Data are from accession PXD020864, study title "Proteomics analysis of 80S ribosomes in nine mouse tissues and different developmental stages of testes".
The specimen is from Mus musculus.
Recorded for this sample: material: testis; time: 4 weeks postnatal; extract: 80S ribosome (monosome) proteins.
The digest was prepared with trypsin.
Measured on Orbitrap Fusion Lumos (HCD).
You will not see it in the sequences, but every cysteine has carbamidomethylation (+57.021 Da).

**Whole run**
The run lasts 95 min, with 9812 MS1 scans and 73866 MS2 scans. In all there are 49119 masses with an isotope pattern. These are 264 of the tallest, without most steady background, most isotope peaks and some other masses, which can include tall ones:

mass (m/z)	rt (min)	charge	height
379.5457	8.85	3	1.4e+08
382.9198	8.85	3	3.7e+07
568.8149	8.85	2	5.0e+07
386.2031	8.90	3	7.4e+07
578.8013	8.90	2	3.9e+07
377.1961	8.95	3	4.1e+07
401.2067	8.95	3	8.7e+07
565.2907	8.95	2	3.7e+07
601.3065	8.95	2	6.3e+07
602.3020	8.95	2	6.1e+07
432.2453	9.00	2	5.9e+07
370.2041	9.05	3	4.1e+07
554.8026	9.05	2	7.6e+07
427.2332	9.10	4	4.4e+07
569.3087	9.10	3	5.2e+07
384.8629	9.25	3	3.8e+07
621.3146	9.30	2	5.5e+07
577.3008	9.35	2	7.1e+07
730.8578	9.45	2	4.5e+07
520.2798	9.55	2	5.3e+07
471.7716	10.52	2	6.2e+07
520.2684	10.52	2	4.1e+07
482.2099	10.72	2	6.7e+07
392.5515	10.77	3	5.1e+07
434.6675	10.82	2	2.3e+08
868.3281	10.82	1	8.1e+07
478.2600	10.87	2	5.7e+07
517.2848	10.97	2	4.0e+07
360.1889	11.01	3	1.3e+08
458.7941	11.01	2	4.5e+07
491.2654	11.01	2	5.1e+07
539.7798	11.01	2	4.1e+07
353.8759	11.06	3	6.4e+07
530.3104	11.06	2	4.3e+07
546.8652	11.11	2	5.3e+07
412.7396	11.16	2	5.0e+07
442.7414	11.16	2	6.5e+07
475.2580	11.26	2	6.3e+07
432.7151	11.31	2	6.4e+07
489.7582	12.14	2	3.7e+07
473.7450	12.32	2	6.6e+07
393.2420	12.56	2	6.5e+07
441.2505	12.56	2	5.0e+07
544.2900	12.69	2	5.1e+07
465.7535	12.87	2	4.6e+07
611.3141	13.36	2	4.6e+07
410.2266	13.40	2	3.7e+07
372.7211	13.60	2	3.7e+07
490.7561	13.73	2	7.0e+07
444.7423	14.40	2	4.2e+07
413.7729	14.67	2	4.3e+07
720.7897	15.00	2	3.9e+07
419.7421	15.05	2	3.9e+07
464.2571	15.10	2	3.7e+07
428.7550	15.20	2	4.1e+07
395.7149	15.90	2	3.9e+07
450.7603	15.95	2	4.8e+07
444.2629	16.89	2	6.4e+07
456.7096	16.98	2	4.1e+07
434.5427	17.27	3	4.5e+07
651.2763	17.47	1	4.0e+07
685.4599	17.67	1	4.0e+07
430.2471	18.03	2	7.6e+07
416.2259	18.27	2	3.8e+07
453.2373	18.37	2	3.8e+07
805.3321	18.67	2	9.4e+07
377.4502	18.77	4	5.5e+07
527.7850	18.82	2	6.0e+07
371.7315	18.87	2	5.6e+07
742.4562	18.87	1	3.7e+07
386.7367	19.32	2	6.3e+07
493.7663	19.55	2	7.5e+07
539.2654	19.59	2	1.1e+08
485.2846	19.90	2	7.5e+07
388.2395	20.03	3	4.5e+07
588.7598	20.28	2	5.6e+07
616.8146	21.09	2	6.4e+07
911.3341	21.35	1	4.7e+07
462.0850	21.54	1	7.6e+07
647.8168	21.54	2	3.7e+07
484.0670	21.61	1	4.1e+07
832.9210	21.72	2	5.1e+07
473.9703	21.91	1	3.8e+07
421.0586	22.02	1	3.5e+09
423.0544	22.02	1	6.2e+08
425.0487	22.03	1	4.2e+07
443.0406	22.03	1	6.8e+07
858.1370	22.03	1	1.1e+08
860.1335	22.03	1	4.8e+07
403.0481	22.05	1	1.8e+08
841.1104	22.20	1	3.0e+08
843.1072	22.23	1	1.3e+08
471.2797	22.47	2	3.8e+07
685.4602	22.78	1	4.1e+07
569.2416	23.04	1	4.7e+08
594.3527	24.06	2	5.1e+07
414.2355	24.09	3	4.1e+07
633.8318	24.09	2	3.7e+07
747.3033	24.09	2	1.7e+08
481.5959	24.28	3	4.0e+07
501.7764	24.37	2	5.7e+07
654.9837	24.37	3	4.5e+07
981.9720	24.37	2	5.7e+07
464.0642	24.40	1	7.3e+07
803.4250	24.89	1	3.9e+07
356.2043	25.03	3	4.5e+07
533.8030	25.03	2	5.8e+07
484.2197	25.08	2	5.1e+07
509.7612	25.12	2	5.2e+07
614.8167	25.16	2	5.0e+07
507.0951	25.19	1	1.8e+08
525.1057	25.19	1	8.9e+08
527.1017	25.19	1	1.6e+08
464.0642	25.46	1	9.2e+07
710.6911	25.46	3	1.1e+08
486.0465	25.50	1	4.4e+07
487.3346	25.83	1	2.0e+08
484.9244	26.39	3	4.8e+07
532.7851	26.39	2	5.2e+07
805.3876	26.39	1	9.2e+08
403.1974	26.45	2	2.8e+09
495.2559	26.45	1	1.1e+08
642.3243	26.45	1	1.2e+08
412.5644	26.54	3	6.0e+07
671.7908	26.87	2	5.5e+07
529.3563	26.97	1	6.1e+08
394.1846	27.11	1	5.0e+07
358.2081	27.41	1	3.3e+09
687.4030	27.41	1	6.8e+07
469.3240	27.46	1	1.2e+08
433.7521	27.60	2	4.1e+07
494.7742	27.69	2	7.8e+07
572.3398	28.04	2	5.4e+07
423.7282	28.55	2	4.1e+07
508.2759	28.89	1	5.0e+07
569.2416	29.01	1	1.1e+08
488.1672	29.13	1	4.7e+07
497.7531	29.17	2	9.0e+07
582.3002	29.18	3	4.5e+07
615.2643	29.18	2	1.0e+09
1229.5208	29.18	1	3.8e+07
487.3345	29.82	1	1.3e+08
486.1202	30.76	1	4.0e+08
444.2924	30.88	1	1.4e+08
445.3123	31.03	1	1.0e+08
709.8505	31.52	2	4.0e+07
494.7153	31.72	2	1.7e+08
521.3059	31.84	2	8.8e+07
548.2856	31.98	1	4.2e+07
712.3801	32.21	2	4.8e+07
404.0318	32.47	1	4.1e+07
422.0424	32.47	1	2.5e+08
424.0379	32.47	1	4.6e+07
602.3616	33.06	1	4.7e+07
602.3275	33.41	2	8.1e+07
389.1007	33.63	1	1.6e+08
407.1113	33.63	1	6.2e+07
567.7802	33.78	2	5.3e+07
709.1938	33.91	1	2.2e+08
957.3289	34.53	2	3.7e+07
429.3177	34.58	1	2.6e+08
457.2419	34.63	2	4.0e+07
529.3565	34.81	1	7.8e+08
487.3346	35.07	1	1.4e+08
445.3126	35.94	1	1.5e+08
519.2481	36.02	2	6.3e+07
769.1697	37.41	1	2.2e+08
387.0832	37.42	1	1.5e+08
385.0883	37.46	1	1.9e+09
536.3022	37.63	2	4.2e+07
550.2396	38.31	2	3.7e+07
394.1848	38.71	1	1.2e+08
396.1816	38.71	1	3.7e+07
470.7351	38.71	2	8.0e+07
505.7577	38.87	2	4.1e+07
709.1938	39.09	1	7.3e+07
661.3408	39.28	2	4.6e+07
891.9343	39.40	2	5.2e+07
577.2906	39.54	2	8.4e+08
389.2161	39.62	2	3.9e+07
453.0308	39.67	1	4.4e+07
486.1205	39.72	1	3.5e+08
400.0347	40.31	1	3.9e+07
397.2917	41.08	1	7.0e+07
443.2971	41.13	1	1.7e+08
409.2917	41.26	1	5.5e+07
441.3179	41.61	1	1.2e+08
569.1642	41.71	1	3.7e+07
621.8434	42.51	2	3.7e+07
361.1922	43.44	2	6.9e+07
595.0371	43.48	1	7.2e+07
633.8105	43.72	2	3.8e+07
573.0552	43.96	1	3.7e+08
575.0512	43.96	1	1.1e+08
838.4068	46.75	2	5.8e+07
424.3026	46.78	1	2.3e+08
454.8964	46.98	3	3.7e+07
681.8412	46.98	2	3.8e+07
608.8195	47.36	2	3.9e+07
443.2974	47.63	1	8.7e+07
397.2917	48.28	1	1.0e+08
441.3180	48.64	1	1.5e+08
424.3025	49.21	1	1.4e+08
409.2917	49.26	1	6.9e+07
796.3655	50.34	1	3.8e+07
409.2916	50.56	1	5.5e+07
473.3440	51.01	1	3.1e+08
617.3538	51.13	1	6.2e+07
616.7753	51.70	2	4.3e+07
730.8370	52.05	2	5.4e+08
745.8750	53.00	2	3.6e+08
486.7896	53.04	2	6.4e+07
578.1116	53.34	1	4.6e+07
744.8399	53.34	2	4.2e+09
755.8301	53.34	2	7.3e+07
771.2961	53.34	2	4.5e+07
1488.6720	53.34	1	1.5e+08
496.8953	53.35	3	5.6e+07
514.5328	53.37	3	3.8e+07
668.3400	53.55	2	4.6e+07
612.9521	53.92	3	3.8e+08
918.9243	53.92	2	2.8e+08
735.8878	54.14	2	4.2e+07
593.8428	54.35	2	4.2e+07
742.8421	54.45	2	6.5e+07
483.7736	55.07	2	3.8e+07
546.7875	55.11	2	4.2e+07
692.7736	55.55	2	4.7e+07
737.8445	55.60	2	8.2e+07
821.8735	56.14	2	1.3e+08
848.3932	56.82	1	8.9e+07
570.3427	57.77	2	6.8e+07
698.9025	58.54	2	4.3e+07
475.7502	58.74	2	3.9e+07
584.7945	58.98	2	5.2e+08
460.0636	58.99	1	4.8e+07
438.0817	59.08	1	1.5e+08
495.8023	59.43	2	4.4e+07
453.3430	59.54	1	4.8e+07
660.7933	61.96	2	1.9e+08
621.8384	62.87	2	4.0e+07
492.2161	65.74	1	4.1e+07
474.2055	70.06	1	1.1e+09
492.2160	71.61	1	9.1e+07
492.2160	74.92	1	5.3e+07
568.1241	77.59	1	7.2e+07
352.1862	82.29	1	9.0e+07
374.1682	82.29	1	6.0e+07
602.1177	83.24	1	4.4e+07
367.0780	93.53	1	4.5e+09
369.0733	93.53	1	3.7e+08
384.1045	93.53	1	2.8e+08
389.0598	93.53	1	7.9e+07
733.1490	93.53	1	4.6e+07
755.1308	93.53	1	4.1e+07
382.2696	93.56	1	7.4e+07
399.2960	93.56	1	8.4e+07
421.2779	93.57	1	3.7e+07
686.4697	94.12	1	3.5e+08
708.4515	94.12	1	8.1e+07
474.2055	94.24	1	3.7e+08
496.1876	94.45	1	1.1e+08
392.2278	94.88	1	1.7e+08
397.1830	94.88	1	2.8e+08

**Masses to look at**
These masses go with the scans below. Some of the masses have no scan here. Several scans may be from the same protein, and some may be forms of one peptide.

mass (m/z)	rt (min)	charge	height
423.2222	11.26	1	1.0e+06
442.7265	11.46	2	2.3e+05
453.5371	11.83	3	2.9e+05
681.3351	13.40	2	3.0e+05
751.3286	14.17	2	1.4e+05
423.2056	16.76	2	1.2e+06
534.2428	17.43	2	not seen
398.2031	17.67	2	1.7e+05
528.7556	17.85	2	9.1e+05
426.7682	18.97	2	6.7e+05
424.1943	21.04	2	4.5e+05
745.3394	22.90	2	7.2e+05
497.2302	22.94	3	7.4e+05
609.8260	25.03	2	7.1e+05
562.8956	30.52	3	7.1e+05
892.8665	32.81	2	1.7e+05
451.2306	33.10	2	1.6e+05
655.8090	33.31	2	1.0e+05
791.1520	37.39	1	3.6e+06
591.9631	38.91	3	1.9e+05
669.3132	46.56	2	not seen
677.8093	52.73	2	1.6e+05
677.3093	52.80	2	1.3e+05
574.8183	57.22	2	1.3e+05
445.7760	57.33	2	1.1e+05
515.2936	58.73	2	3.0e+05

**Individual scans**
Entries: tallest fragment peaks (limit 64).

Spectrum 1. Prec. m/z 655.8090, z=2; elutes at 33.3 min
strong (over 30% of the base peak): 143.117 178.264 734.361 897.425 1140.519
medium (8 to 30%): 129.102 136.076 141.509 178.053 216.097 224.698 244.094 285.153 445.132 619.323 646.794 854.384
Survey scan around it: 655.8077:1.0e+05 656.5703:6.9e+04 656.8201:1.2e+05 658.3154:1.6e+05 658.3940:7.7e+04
Peak identities:
| m/z | ion |
|---|---|
| 129.102 | y1-H2O |
| 136.076 | immonium Y |
| 143.117 | a2 |
| 216.097 | int. NE-CO |
| 244.094 | int. NE |
| 285.153 | b3 |
| 619.323 | y5 |
| 646.794 | precursor-H2O++ |
| 734.361 | y6 |
| 897.425 | y7 |
| 1140.519 | y9 |
Peptide call: AVNEYDETLEK, 99%

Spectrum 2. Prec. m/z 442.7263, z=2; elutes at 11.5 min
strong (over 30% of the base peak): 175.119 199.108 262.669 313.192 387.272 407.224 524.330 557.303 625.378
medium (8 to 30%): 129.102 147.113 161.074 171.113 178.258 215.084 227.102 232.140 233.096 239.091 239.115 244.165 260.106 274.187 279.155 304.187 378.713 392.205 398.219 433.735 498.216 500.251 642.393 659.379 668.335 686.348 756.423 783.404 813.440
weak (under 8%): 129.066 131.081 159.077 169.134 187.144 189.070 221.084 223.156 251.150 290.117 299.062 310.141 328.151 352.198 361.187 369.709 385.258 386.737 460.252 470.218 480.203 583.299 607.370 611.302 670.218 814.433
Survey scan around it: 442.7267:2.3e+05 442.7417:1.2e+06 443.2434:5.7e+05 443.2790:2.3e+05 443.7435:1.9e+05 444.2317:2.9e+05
Peak identities:
| m/z | ion |
|---|---|
| 171.113 | a2 |
| 175.119 | y1 |
| 199.108 | b2 |
| 232.140 | y2 |
| 279.155 | y5++ |
| 310.141 | b3-H2O |
| 328.151 | b3 |
| 361.187 | y3 |
| 392.205 | y7++ |
| 460.252 | y4 |
| 557.303 | y5 |
| 668.335 | y6-H2O |
| 686.348 | y6 |
| 783.404 | y7 |
Peptide call: TPEPVEGR, 99%
Looks chimeric with: AGMTHIVR/2 at m/z 442.74, with b2 129.066, b3 260.106, y2 274.187, y3 387.272, b5 498.216, y4 524.330, b6 611.302, y5 625.378, y6 756.423, y7 813.440

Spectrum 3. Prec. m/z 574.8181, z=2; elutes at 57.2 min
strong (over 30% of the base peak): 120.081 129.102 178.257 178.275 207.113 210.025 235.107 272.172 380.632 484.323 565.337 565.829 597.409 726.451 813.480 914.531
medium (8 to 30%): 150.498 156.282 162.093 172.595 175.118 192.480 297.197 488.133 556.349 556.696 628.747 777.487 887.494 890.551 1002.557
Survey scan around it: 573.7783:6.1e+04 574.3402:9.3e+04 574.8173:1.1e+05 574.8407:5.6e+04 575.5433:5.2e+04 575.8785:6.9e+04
Peak identities:
| m/z | ion |
|---|---|
| 120.081 | immonium F |
| 175.118 | y1 |
| 207.113 | a2 |
| 235.107 | b2 |
| 272.172 | y2 |
| 484.323 | y4 |
| 597.409 | y5 |
| 726.451 | y6 |
| 813.480 | y7 |
| 914.531 | y8 |
Peptide call: FSTSEIVIPR, 99%

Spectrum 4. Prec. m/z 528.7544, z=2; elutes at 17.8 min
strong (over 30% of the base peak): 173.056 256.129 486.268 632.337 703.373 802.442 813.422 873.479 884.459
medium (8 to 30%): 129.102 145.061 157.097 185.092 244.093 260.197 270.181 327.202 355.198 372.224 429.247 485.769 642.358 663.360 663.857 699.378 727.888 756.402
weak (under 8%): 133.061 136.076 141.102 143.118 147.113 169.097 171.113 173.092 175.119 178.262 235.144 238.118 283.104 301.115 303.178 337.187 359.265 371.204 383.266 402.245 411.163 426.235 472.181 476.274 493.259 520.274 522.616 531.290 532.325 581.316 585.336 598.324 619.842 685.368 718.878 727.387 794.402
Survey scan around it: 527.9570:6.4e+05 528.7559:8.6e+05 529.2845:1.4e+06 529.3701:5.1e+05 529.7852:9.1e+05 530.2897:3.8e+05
Peak identities:
| m/z | ion |
|---|---|
| 129.102 | y1-H2O |
| 145.061 | a1 |
| 147.113 | y1 |
| 173.056 | b1 |
| 244.093 | b2 |
| 283.104 | b3-H2O |
| 301.115 | b3 |
| 355.198 | y4-NH3 |
| 372.224 | y4 |
| 429.247 | y5 |
| 472.181 | b6 |
| 486.268 | y6 |
| 585.336 | y7 |
| 642.358 | y8 |
| 699.378 | y9 |
| 756.402 | y10 |
| 813.422 | y11 |
| 884.459 | y12 |
Peptide call: (carb)-EAGGGGVGGPGAK, 90%

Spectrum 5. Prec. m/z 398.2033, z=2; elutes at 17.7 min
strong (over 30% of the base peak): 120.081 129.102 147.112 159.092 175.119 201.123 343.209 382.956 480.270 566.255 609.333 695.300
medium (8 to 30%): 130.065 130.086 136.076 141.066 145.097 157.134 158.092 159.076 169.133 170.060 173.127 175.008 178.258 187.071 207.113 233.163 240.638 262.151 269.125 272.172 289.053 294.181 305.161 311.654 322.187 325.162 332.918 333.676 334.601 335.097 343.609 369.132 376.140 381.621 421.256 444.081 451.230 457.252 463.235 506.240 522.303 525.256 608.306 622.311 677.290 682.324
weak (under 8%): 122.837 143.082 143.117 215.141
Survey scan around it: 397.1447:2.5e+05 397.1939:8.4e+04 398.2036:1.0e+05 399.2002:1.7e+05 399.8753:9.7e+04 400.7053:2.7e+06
Peak identities:
| m/z | ion |
|---|---|
| 120.081 | immonium F |
| 158.092 | y1-NH3 |
| 159.076 | a2 |
| 175.119 | y1 |
| 187.071 | b2 |
| 305.161 | y2-NH3 |
| 322.187 | y2 |
| 421.256 | y3 |
| 522.303 | y4 |
| 609.333 | y5 |
Peptide call: GESTVFR, 95%

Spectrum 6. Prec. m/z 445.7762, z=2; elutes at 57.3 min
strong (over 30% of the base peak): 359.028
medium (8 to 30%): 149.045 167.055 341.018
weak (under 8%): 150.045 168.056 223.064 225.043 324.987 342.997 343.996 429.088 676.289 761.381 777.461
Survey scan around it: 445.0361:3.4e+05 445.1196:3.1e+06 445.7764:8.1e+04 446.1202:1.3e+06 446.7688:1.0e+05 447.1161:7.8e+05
Peak identities:
| m/z | ion |
|---|---|
| 777.461 | y7 |
Peptide call: ISALIFAR, 60%

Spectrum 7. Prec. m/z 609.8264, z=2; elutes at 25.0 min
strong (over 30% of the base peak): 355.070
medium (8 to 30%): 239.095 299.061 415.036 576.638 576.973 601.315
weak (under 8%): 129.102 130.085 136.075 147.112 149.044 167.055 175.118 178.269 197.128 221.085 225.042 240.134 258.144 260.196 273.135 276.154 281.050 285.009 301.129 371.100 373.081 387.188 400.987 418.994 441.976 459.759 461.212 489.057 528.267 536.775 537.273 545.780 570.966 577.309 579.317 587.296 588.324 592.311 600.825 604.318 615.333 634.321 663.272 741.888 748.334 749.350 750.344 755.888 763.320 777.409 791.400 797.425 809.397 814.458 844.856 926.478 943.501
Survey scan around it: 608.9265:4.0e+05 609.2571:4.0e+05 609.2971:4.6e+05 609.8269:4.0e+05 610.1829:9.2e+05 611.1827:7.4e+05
Peak identities:
| m/z | ion |
|---|---|
| 129.102 | y1-H2O |
| 130.085 | y1-NH3 |
| 147.112 | y1 |
| 258.144 | y2-H2O |
| 276.154 | y2 |
| 387.188 | y3-H2O |
| 528.267 | b8-NH3++ |
| 536.775 | b8++ |
| 587.296 | b4-NH3 |
| 600.825 | precursor-H2O++ |
| 601.315 | precursor-NH3++ |
| 604.318 | b4 |
| 615.333 | y5 |
| 797.425 | b6-NH3 |
| 814.458 | b6 |
| 926.478 | b7-NH3 |
| 943.501 | b7 |
Peptide call: RFEK(carb)PLEEK, 30% / (carb)-RFEKPLEEK, 20%
The peaks do not settle the modification site.

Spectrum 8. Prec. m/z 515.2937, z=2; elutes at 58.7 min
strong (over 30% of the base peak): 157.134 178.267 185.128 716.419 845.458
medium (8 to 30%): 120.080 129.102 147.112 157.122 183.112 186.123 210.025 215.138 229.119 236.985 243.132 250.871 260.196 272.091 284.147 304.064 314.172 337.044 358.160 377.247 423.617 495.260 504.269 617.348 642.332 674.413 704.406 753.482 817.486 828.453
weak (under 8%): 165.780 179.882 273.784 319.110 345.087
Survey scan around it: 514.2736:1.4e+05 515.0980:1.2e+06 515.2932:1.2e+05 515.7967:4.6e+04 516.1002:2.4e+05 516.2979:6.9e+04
Peak identities:
| m/z | ion |
|---|---|
| 129.102 | y1-H2O |
| 147.112 | y1 |
| 157.134 | a2 |
| 185.128 | b2 |
| 215.138 | int. LE-CO |
| 229.119 | int. EV |
| 243.132 | int. LE |
| 260.196 | y2 |
| 314.172 | b3 |
| 358.160 | int. LDE |
| 504.269 | y4 |
| 617.348 | y5 |
| 716.419 | y6 |
| 845.458 | y7 |
Peptide call: ALEVLDEIK, 99%

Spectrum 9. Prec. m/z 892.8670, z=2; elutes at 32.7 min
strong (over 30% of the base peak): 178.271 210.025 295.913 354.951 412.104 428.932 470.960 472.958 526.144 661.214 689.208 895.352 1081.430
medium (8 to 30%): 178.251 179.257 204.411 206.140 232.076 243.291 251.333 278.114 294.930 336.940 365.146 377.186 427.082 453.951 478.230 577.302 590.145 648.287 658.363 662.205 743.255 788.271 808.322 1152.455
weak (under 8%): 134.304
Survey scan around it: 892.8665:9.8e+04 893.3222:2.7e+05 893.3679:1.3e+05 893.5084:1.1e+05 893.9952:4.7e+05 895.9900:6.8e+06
Peak identities:
| m/z | ion |
|---|---|
| 648.287 | y5 |
| 808.322 | y6 |
| 895.352 | y7 |
| 1081.430 | y8 |
Peptide call: SVACNTAWSCGQQCR, 90%

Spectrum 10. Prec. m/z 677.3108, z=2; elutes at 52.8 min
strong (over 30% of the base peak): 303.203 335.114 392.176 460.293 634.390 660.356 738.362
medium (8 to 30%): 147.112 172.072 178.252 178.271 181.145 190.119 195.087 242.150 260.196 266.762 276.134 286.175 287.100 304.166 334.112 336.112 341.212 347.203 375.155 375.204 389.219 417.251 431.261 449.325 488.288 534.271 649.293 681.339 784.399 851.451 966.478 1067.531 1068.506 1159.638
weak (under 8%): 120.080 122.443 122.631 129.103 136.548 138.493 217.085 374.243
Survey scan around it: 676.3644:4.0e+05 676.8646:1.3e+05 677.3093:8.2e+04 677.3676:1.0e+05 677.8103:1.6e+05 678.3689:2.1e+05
Peak identities:
| m/z | ion |
|---|---|
| 120.080 | immonium F |
| 129.103 | y1-H2O |
| 147.112 | y1 |
| 172.072 | b2 |
| 260.196 | y2 |
| 287.100 | b3 |
| 534.271 | y4 |
| 681.339 | y5 |
| 738.362 | y6 |
| 851.451 | y7 |
| 966.478 | y8 |
| 1067.531 | y9 |
Peptide call: NGDTDIGFNCLK, 99%

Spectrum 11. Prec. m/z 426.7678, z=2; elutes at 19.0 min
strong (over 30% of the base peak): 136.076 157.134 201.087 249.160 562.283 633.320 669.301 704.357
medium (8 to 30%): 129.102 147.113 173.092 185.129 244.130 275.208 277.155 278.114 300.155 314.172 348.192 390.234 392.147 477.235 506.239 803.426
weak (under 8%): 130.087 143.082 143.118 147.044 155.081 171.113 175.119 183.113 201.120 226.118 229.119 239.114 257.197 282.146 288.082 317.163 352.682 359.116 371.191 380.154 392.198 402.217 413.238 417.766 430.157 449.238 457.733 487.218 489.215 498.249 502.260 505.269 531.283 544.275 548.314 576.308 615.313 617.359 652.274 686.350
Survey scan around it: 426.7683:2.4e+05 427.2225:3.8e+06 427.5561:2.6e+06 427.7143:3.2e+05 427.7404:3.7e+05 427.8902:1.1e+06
Peak identities:
| m/z | ion |
|---|---|
| 129.102 | y1-H2O |
| 130.087 | y1-NH3 |
| 147.113 | y1 |
| 239.114 | b2 |
| 417.766 | precursor-H2O++ |
| 576.308 | b5-NH3 |
Peptide call: HTLIQIK, 80%

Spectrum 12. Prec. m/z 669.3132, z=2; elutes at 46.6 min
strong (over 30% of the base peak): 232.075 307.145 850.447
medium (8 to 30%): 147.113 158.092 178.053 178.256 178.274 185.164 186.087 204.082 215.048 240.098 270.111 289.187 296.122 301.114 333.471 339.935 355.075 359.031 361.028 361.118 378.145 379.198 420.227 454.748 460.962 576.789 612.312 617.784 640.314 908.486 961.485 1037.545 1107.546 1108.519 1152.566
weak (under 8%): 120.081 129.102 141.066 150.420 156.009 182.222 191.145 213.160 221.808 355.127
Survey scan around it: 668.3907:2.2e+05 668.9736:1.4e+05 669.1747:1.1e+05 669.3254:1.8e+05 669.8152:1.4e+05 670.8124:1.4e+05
Peak identities: none
Peptide call: unidentified

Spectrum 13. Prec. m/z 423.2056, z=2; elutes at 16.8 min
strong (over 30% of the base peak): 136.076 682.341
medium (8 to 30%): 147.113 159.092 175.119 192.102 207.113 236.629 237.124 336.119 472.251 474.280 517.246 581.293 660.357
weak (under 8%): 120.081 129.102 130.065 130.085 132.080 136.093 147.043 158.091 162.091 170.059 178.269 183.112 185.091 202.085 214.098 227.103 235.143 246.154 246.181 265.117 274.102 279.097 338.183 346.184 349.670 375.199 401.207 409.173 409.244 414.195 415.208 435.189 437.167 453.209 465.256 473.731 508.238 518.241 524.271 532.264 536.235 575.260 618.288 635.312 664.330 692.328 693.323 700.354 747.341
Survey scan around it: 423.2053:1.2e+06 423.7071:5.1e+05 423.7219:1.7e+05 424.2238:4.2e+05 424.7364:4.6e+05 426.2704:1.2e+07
Peak identities:
| m/z | ion |
|---|---|
| 129.102 | y1-H2O |
| 130.085 | y1-NH3 |
| 136.076 | immonium Y |
| 147.113 | y1 |
| 237.124 | a2 |
| 246.181 | y2 |
| 265.117 | b2 |
| 274.102 | int. TGD |
| 279.097 | int. DY |
| 336.119 | int. GDY |
| 409.173 | a4 |
| 409.244 | y3 |
| 435.189 | int. GDYV |
| 437.167 | b4 |
| 524.271 | y4 |
| 581.293 | y5 |
| 664.330 | y6-H2O |
| 682.341 | y6 |
Peptide call: YTGDYVK, 99%

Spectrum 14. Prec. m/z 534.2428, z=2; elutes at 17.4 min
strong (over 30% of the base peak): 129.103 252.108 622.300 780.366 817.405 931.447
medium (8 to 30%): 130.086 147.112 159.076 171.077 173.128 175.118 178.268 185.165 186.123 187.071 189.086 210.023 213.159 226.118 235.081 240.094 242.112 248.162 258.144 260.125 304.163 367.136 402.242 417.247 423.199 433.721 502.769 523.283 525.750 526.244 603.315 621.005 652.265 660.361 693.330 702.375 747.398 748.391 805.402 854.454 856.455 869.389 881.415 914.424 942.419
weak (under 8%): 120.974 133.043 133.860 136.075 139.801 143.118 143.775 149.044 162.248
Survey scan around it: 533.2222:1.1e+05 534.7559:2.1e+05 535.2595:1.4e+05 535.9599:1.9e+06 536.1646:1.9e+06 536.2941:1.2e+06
Peak identities:
| m/z | ion |
|---|---|
| 133.043 | immonium C(cam) |
| 159.076 | a2 |
| 175.118 | y1 |
| 187.071 | b2 |
| 260.125 | a3 |
| 622.300 | y5 |
| 693.330 | y6 |
| 780.366 | y7 |
| 881.415 | y8 |
Peptide call: DATSASSICR, 99%
Looks chimeric with: HNDVADLER/2 at m/z 534.76, with b2 252.108, y2 304.163, b3 367.136, y3 417.247, b6 652.265, y6 702.375, y7 817.405, y8 931.447

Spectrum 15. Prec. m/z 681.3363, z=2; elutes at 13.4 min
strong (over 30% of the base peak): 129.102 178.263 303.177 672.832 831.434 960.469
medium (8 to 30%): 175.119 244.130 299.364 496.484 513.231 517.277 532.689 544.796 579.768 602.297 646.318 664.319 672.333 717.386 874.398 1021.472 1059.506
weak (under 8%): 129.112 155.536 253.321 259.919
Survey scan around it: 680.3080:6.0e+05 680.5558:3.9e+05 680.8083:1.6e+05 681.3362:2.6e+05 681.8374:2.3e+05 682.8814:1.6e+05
Peak identities:
| m/z | ion |
|---|---|
| 175.119 | y1 |
| 244.130 | int. DK |
| 303.177 | y2 |
| 513.231 | b5-H2O |
| 517.277 | y4 |
| 544.796 | y9++ |
| 602.297 | y10++ |
| 672.333 | precursor-H2O++ |
| 672.832 | precursor-NH3++ |
| 717.386 | y6 |
| 831.434 | y7 |
| 960.469 | y8 |
| 1059.506 | b10 |
Peptide call: ASDKENSIVDQR, 99%

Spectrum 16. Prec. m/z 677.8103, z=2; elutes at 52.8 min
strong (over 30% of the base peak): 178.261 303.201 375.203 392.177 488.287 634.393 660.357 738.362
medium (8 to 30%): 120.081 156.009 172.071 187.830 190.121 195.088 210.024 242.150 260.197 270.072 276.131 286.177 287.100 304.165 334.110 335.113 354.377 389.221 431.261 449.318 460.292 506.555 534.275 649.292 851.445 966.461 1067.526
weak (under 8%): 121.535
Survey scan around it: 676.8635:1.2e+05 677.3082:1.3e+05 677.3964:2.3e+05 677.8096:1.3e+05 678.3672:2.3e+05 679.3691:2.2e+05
Peak identities:
| m/z | ion |
|---|---|
| 120.081 | immonium F |
| 172.071 | b2 |
| 260.197 | y2 |
| 270.072 | b3-NH3 |
| 287.100 | b3 |
| 534.275 | y4 |
| 738.362 | y6 |
| 851.445 | y7 |
| 966.461 | y8 |
| 1067.526 | y9 |
Peptide call: NGDTDIGFNCLK at M+1, 99%

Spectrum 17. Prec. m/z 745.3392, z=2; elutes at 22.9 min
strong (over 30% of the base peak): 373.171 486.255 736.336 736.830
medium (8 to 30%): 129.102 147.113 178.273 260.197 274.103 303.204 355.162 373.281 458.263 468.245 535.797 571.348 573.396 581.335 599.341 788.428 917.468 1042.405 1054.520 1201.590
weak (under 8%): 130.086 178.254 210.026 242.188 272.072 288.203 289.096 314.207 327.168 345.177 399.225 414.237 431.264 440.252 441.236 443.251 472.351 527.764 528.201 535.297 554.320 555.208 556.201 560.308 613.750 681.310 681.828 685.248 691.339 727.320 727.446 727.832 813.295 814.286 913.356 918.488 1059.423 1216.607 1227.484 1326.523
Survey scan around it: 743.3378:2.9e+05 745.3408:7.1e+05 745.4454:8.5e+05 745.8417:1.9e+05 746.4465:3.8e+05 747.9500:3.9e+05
Peak identities:
| m/z | ion |
|---|---|
| 129.102 | y1-H2O |
| 130.086 | y1-NH3 |
| 147.113 | y1 |
| 272.072 | b2-NH3 |
| 289.096 | b2 |
| 303.204 | y3 |
| 414.237 | y4-NH3 |
| 431.264 | y4 |
| 527.764 | y9++ |
| 555.208 | b4-H2O |
| 556.201 | b4-NH3 |
| 560.308 | y5 |
| 613.750 | b10-H2O++ |
| 681.310 | y11++ |
| 685.248 | b5-NH3 |
| 736.336 | precursor-H2O++ |
| 736.830 | precursor-NH3++ |
| 788.428 | y7 |
| 813.295 | b6-H2O |
| 814.286 | b6-NH3 |
| 913.356 | b7-NH3 |
| 917.468 | y8 |
| 1042.405 | b8-NH3 |
| 1054.520 | y9 |
| 1059.423 | b8 |
| 1201.590 | y10 |
| 1227.484 | b10-NH3 |
| 1326.523 | b11-NH3 |
Peptide call: QCFHEEVEQGVK, 99%

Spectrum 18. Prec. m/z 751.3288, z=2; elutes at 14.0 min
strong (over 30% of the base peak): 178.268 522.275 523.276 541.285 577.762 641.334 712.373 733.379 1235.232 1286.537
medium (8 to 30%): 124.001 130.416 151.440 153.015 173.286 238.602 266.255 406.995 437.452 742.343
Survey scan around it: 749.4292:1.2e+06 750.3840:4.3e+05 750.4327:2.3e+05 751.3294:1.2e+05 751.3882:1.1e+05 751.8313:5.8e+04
Peak identities:
| m/z | ion |
|---|---|
| 577.762 | y10-NH3++ |
| 641.334 | y5 |
| 712.373 | y6 |
| 1286.537 | y11 |
Peptide call: SQDQDSEAHELSR, 65%

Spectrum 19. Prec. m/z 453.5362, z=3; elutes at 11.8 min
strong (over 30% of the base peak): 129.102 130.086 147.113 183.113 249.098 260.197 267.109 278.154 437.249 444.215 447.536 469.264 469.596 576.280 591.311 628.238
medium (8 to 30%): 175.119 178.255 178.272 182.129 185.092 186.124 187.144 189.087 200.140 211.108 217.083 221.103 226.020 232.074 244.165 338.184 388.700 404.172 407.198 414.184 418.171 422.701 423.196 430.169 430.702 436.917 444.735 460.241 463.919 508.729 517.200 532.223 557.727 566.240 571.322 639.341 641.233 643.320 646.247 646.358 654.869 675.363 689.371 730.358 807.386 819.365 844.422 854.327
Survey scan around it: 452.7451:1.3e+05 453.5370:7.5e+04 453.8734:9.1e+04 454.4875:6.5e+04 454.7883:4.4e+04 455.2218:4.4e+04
Peak identities:
| m/z | ion |
|---|---|
| 129.102 | y1-H2O |
| 130.086 | y1-NH3 |
| 147.113 | y1 |
| 200.140 | a2 |
| 211.108 | b2-NH3 |
| 278.154 | y2 |
| 407.198 | y3 |
| 418.171 | b8-H2O++ |
| 422.701 | y7++ |
| 447.536 | precursor-H2O+++ |
| 508.729 | y9++ |
| 532.223 | b10-H2O++ |
| 557.727 | y10-NH3++ |
| 566.240 | y10++ |
| 643.320 | y5 |
| 730.358 | y6 |
Peptide call: QVDGDNSHVEMK, 95%

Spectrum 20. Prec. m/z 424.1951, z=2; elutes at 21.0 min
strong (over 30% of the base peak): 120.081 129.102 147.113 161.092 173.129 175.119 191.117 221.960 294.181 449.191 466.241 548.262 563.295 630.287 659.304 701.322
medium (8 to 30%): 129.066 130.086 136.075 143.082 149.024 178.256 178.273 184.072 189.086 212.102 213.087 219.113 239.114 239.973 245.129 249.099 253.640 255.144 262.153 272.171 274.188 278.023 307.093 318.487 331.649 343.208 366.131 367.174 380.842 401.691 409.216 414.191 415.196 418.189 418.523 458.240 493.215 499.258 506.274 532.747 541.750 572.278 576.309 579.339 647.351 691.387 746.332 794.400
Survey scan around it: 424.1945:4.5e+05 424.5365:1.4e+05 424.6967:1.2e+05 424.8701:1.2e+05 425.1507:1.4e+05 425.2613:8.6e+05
Peak identities:
| m/z | ion |
|---|---|
| 120.081 | immonium F |
| 129.102 | y1-H2O |
| 130.086 | y1-NH3 |
| 136.075 | immonium Y |
| 147.113 | y1 |
| 161.092 | a2 |
| 189.086 | b2 |
| 294.181 | y2 |
| 366.131 | int. SYD |
| 409.216 | y3 |
| 415.196 | precursor-H2O++ |
| 572.278 | y4 |
| 659.304 | y5 |
| 746.332 | y6 |
Peptide call: TSSYDFK, 99%
Looks chimeric with: HTGAVLKGPFSR/3 at m/z 423.91, with y1 175.119, b2 239.114, y2 262.153, b4 367.174, b5 466.241, y4 506.274, y5 563.295, y6 691.387

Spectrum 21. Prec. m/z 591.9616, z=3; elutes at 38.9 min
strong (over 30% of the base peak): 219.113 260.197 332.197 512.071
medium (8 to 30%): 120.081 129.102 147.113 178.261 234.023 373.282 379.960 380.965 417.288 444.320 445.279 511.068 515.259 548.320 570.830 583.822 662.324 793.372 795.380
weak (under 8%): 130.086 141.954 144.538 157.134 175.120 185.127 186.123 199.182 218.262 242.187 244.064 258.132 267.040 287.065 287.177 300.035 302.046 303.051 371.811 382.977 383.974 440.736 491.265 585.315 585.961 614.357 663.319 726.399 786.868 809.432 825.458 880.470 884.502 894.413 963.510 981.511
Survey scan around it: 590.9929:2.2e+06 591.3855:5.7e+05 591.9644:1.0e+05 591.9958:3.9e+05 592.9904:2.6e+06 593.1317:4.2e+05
Peak identities:
| m/z | ion |
|---|---|
| 120.081 | immonium F |
| 157.134 | a2 |
| 175.120 | y1 |
| 185.127 | b2 |
| 258.132 | y4++ |
| 440.736 | b8++ |
| 491.265 | b9++ |
| 515.259 | y4 |
| 548.320 | b5-H2O |
| 585.961 | precursor-H2O+++ |
| 662.324 | y5 |
| 786.868 | y13-NH3++ |
| 793.372 | y6 |
| 795.380 | y13++ |
| 809.432 | b7 |
| 880.470 | b8 |
| 894.413 | y7 |
| 963.510 | b9-H2O |
| 981.511 | b9 |
Peptide call: ALQRPENATMFPQDR, 99%

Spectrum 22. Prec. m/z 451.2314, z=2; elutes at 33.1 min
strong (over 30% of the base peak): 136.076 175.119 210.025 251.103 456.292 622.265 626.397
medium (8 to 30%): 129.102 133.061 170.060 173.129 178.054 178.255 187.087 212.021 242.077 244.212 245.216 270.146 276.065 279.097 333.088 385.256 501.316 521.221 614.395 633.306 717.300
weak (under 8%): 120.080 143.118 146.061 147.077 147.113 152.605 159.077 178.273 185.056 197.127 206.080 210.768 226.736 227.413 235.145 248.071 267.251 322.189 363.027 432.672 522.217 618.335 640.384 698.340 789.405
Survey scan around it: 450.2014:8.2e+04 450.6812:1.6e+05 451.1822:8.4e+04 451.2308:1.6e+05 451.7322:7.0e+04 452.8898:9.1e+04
Peak identities:
| m/z | ion |
|---|---|
| 175.119 | y1 |
| 248.071 | a2 |
| 276.065 | b2 |
| 333.088 | b3 |
| 385.256 | y3 |
| 456.292 | y4 |
| 626.397 | y6 |
Peptide call: DCGIAPLR, 95%

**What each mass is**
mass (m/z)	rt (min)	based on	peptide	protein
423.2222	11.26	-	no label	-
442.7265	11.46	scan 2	TPEPVEGR	Rsph3a (or a close relative)
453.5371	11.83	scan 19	QVDGDNSHVEMK	Tfrc
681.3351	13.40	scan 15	ASDKENSIVDQR	Rbm44
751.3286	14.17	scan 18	SQDQDSEAHELSR (uncertain)	Zc3h18, if the peptide is right
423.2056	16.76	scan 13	YTGDYVK	Rsph1
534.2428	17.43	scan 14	DATSASSICR	Rbm44
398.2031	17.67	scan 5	GESTVFR	Poc1a
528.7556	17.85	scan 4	(carb)-EAGGGGVGGPGAK	Serbp1
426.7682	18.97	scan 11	HTLIQIK (uncertain)	Cct6b, if the peptide is right
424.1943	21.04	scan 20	TSSYDFK	Rbm44
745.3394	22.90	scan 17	QCFHEEVEQGVK	Tmed3
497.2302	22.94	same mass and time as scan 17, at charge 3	QCFHEEVEQGVK	Tmed3
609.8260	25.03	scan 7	RFEK(carb)PLEEK (only a guess)	Serbp1, if the peptide is right
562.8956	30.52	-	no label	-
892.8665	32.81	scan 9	SVACNTAWSCGQQCR	Rbm44
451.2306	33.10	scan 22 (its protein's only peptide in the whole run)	DCGIAPLR	Tmprss12 (rests on one peptide)
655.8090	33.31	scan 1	AVNEYDETLEK	Ift70b (or a close relative)
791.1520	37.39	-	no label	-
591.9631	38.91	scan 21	ALQRPENATMFPQDR	Rbm44
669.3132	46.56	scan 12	no label	-
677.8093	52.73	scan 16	NGDTDIGFNCLK at M+1	Rbm44
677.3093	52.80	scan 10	NGDTDIGFNCLK	Rbm44
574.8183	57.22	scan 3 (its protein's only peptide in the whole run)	FSTSEIVIPR	Adam4 (rests on one peptide)
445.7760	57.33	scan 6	ISALIFAR (uncertain)	Rsph3a (or a close relative), if the peptide is right
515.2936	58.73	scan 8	ALEVLDEIK	Cct6b

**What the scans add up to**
- Scans 9, 10, 14, 15, 16, 20 and 21: 6 peptides of RNA-binding protein 44 (Rbm44, Q3V089). These scans cover residues 62-73, 209-215, 328-342, 480-494, 720-731 and 893-902 of its 1013 residues.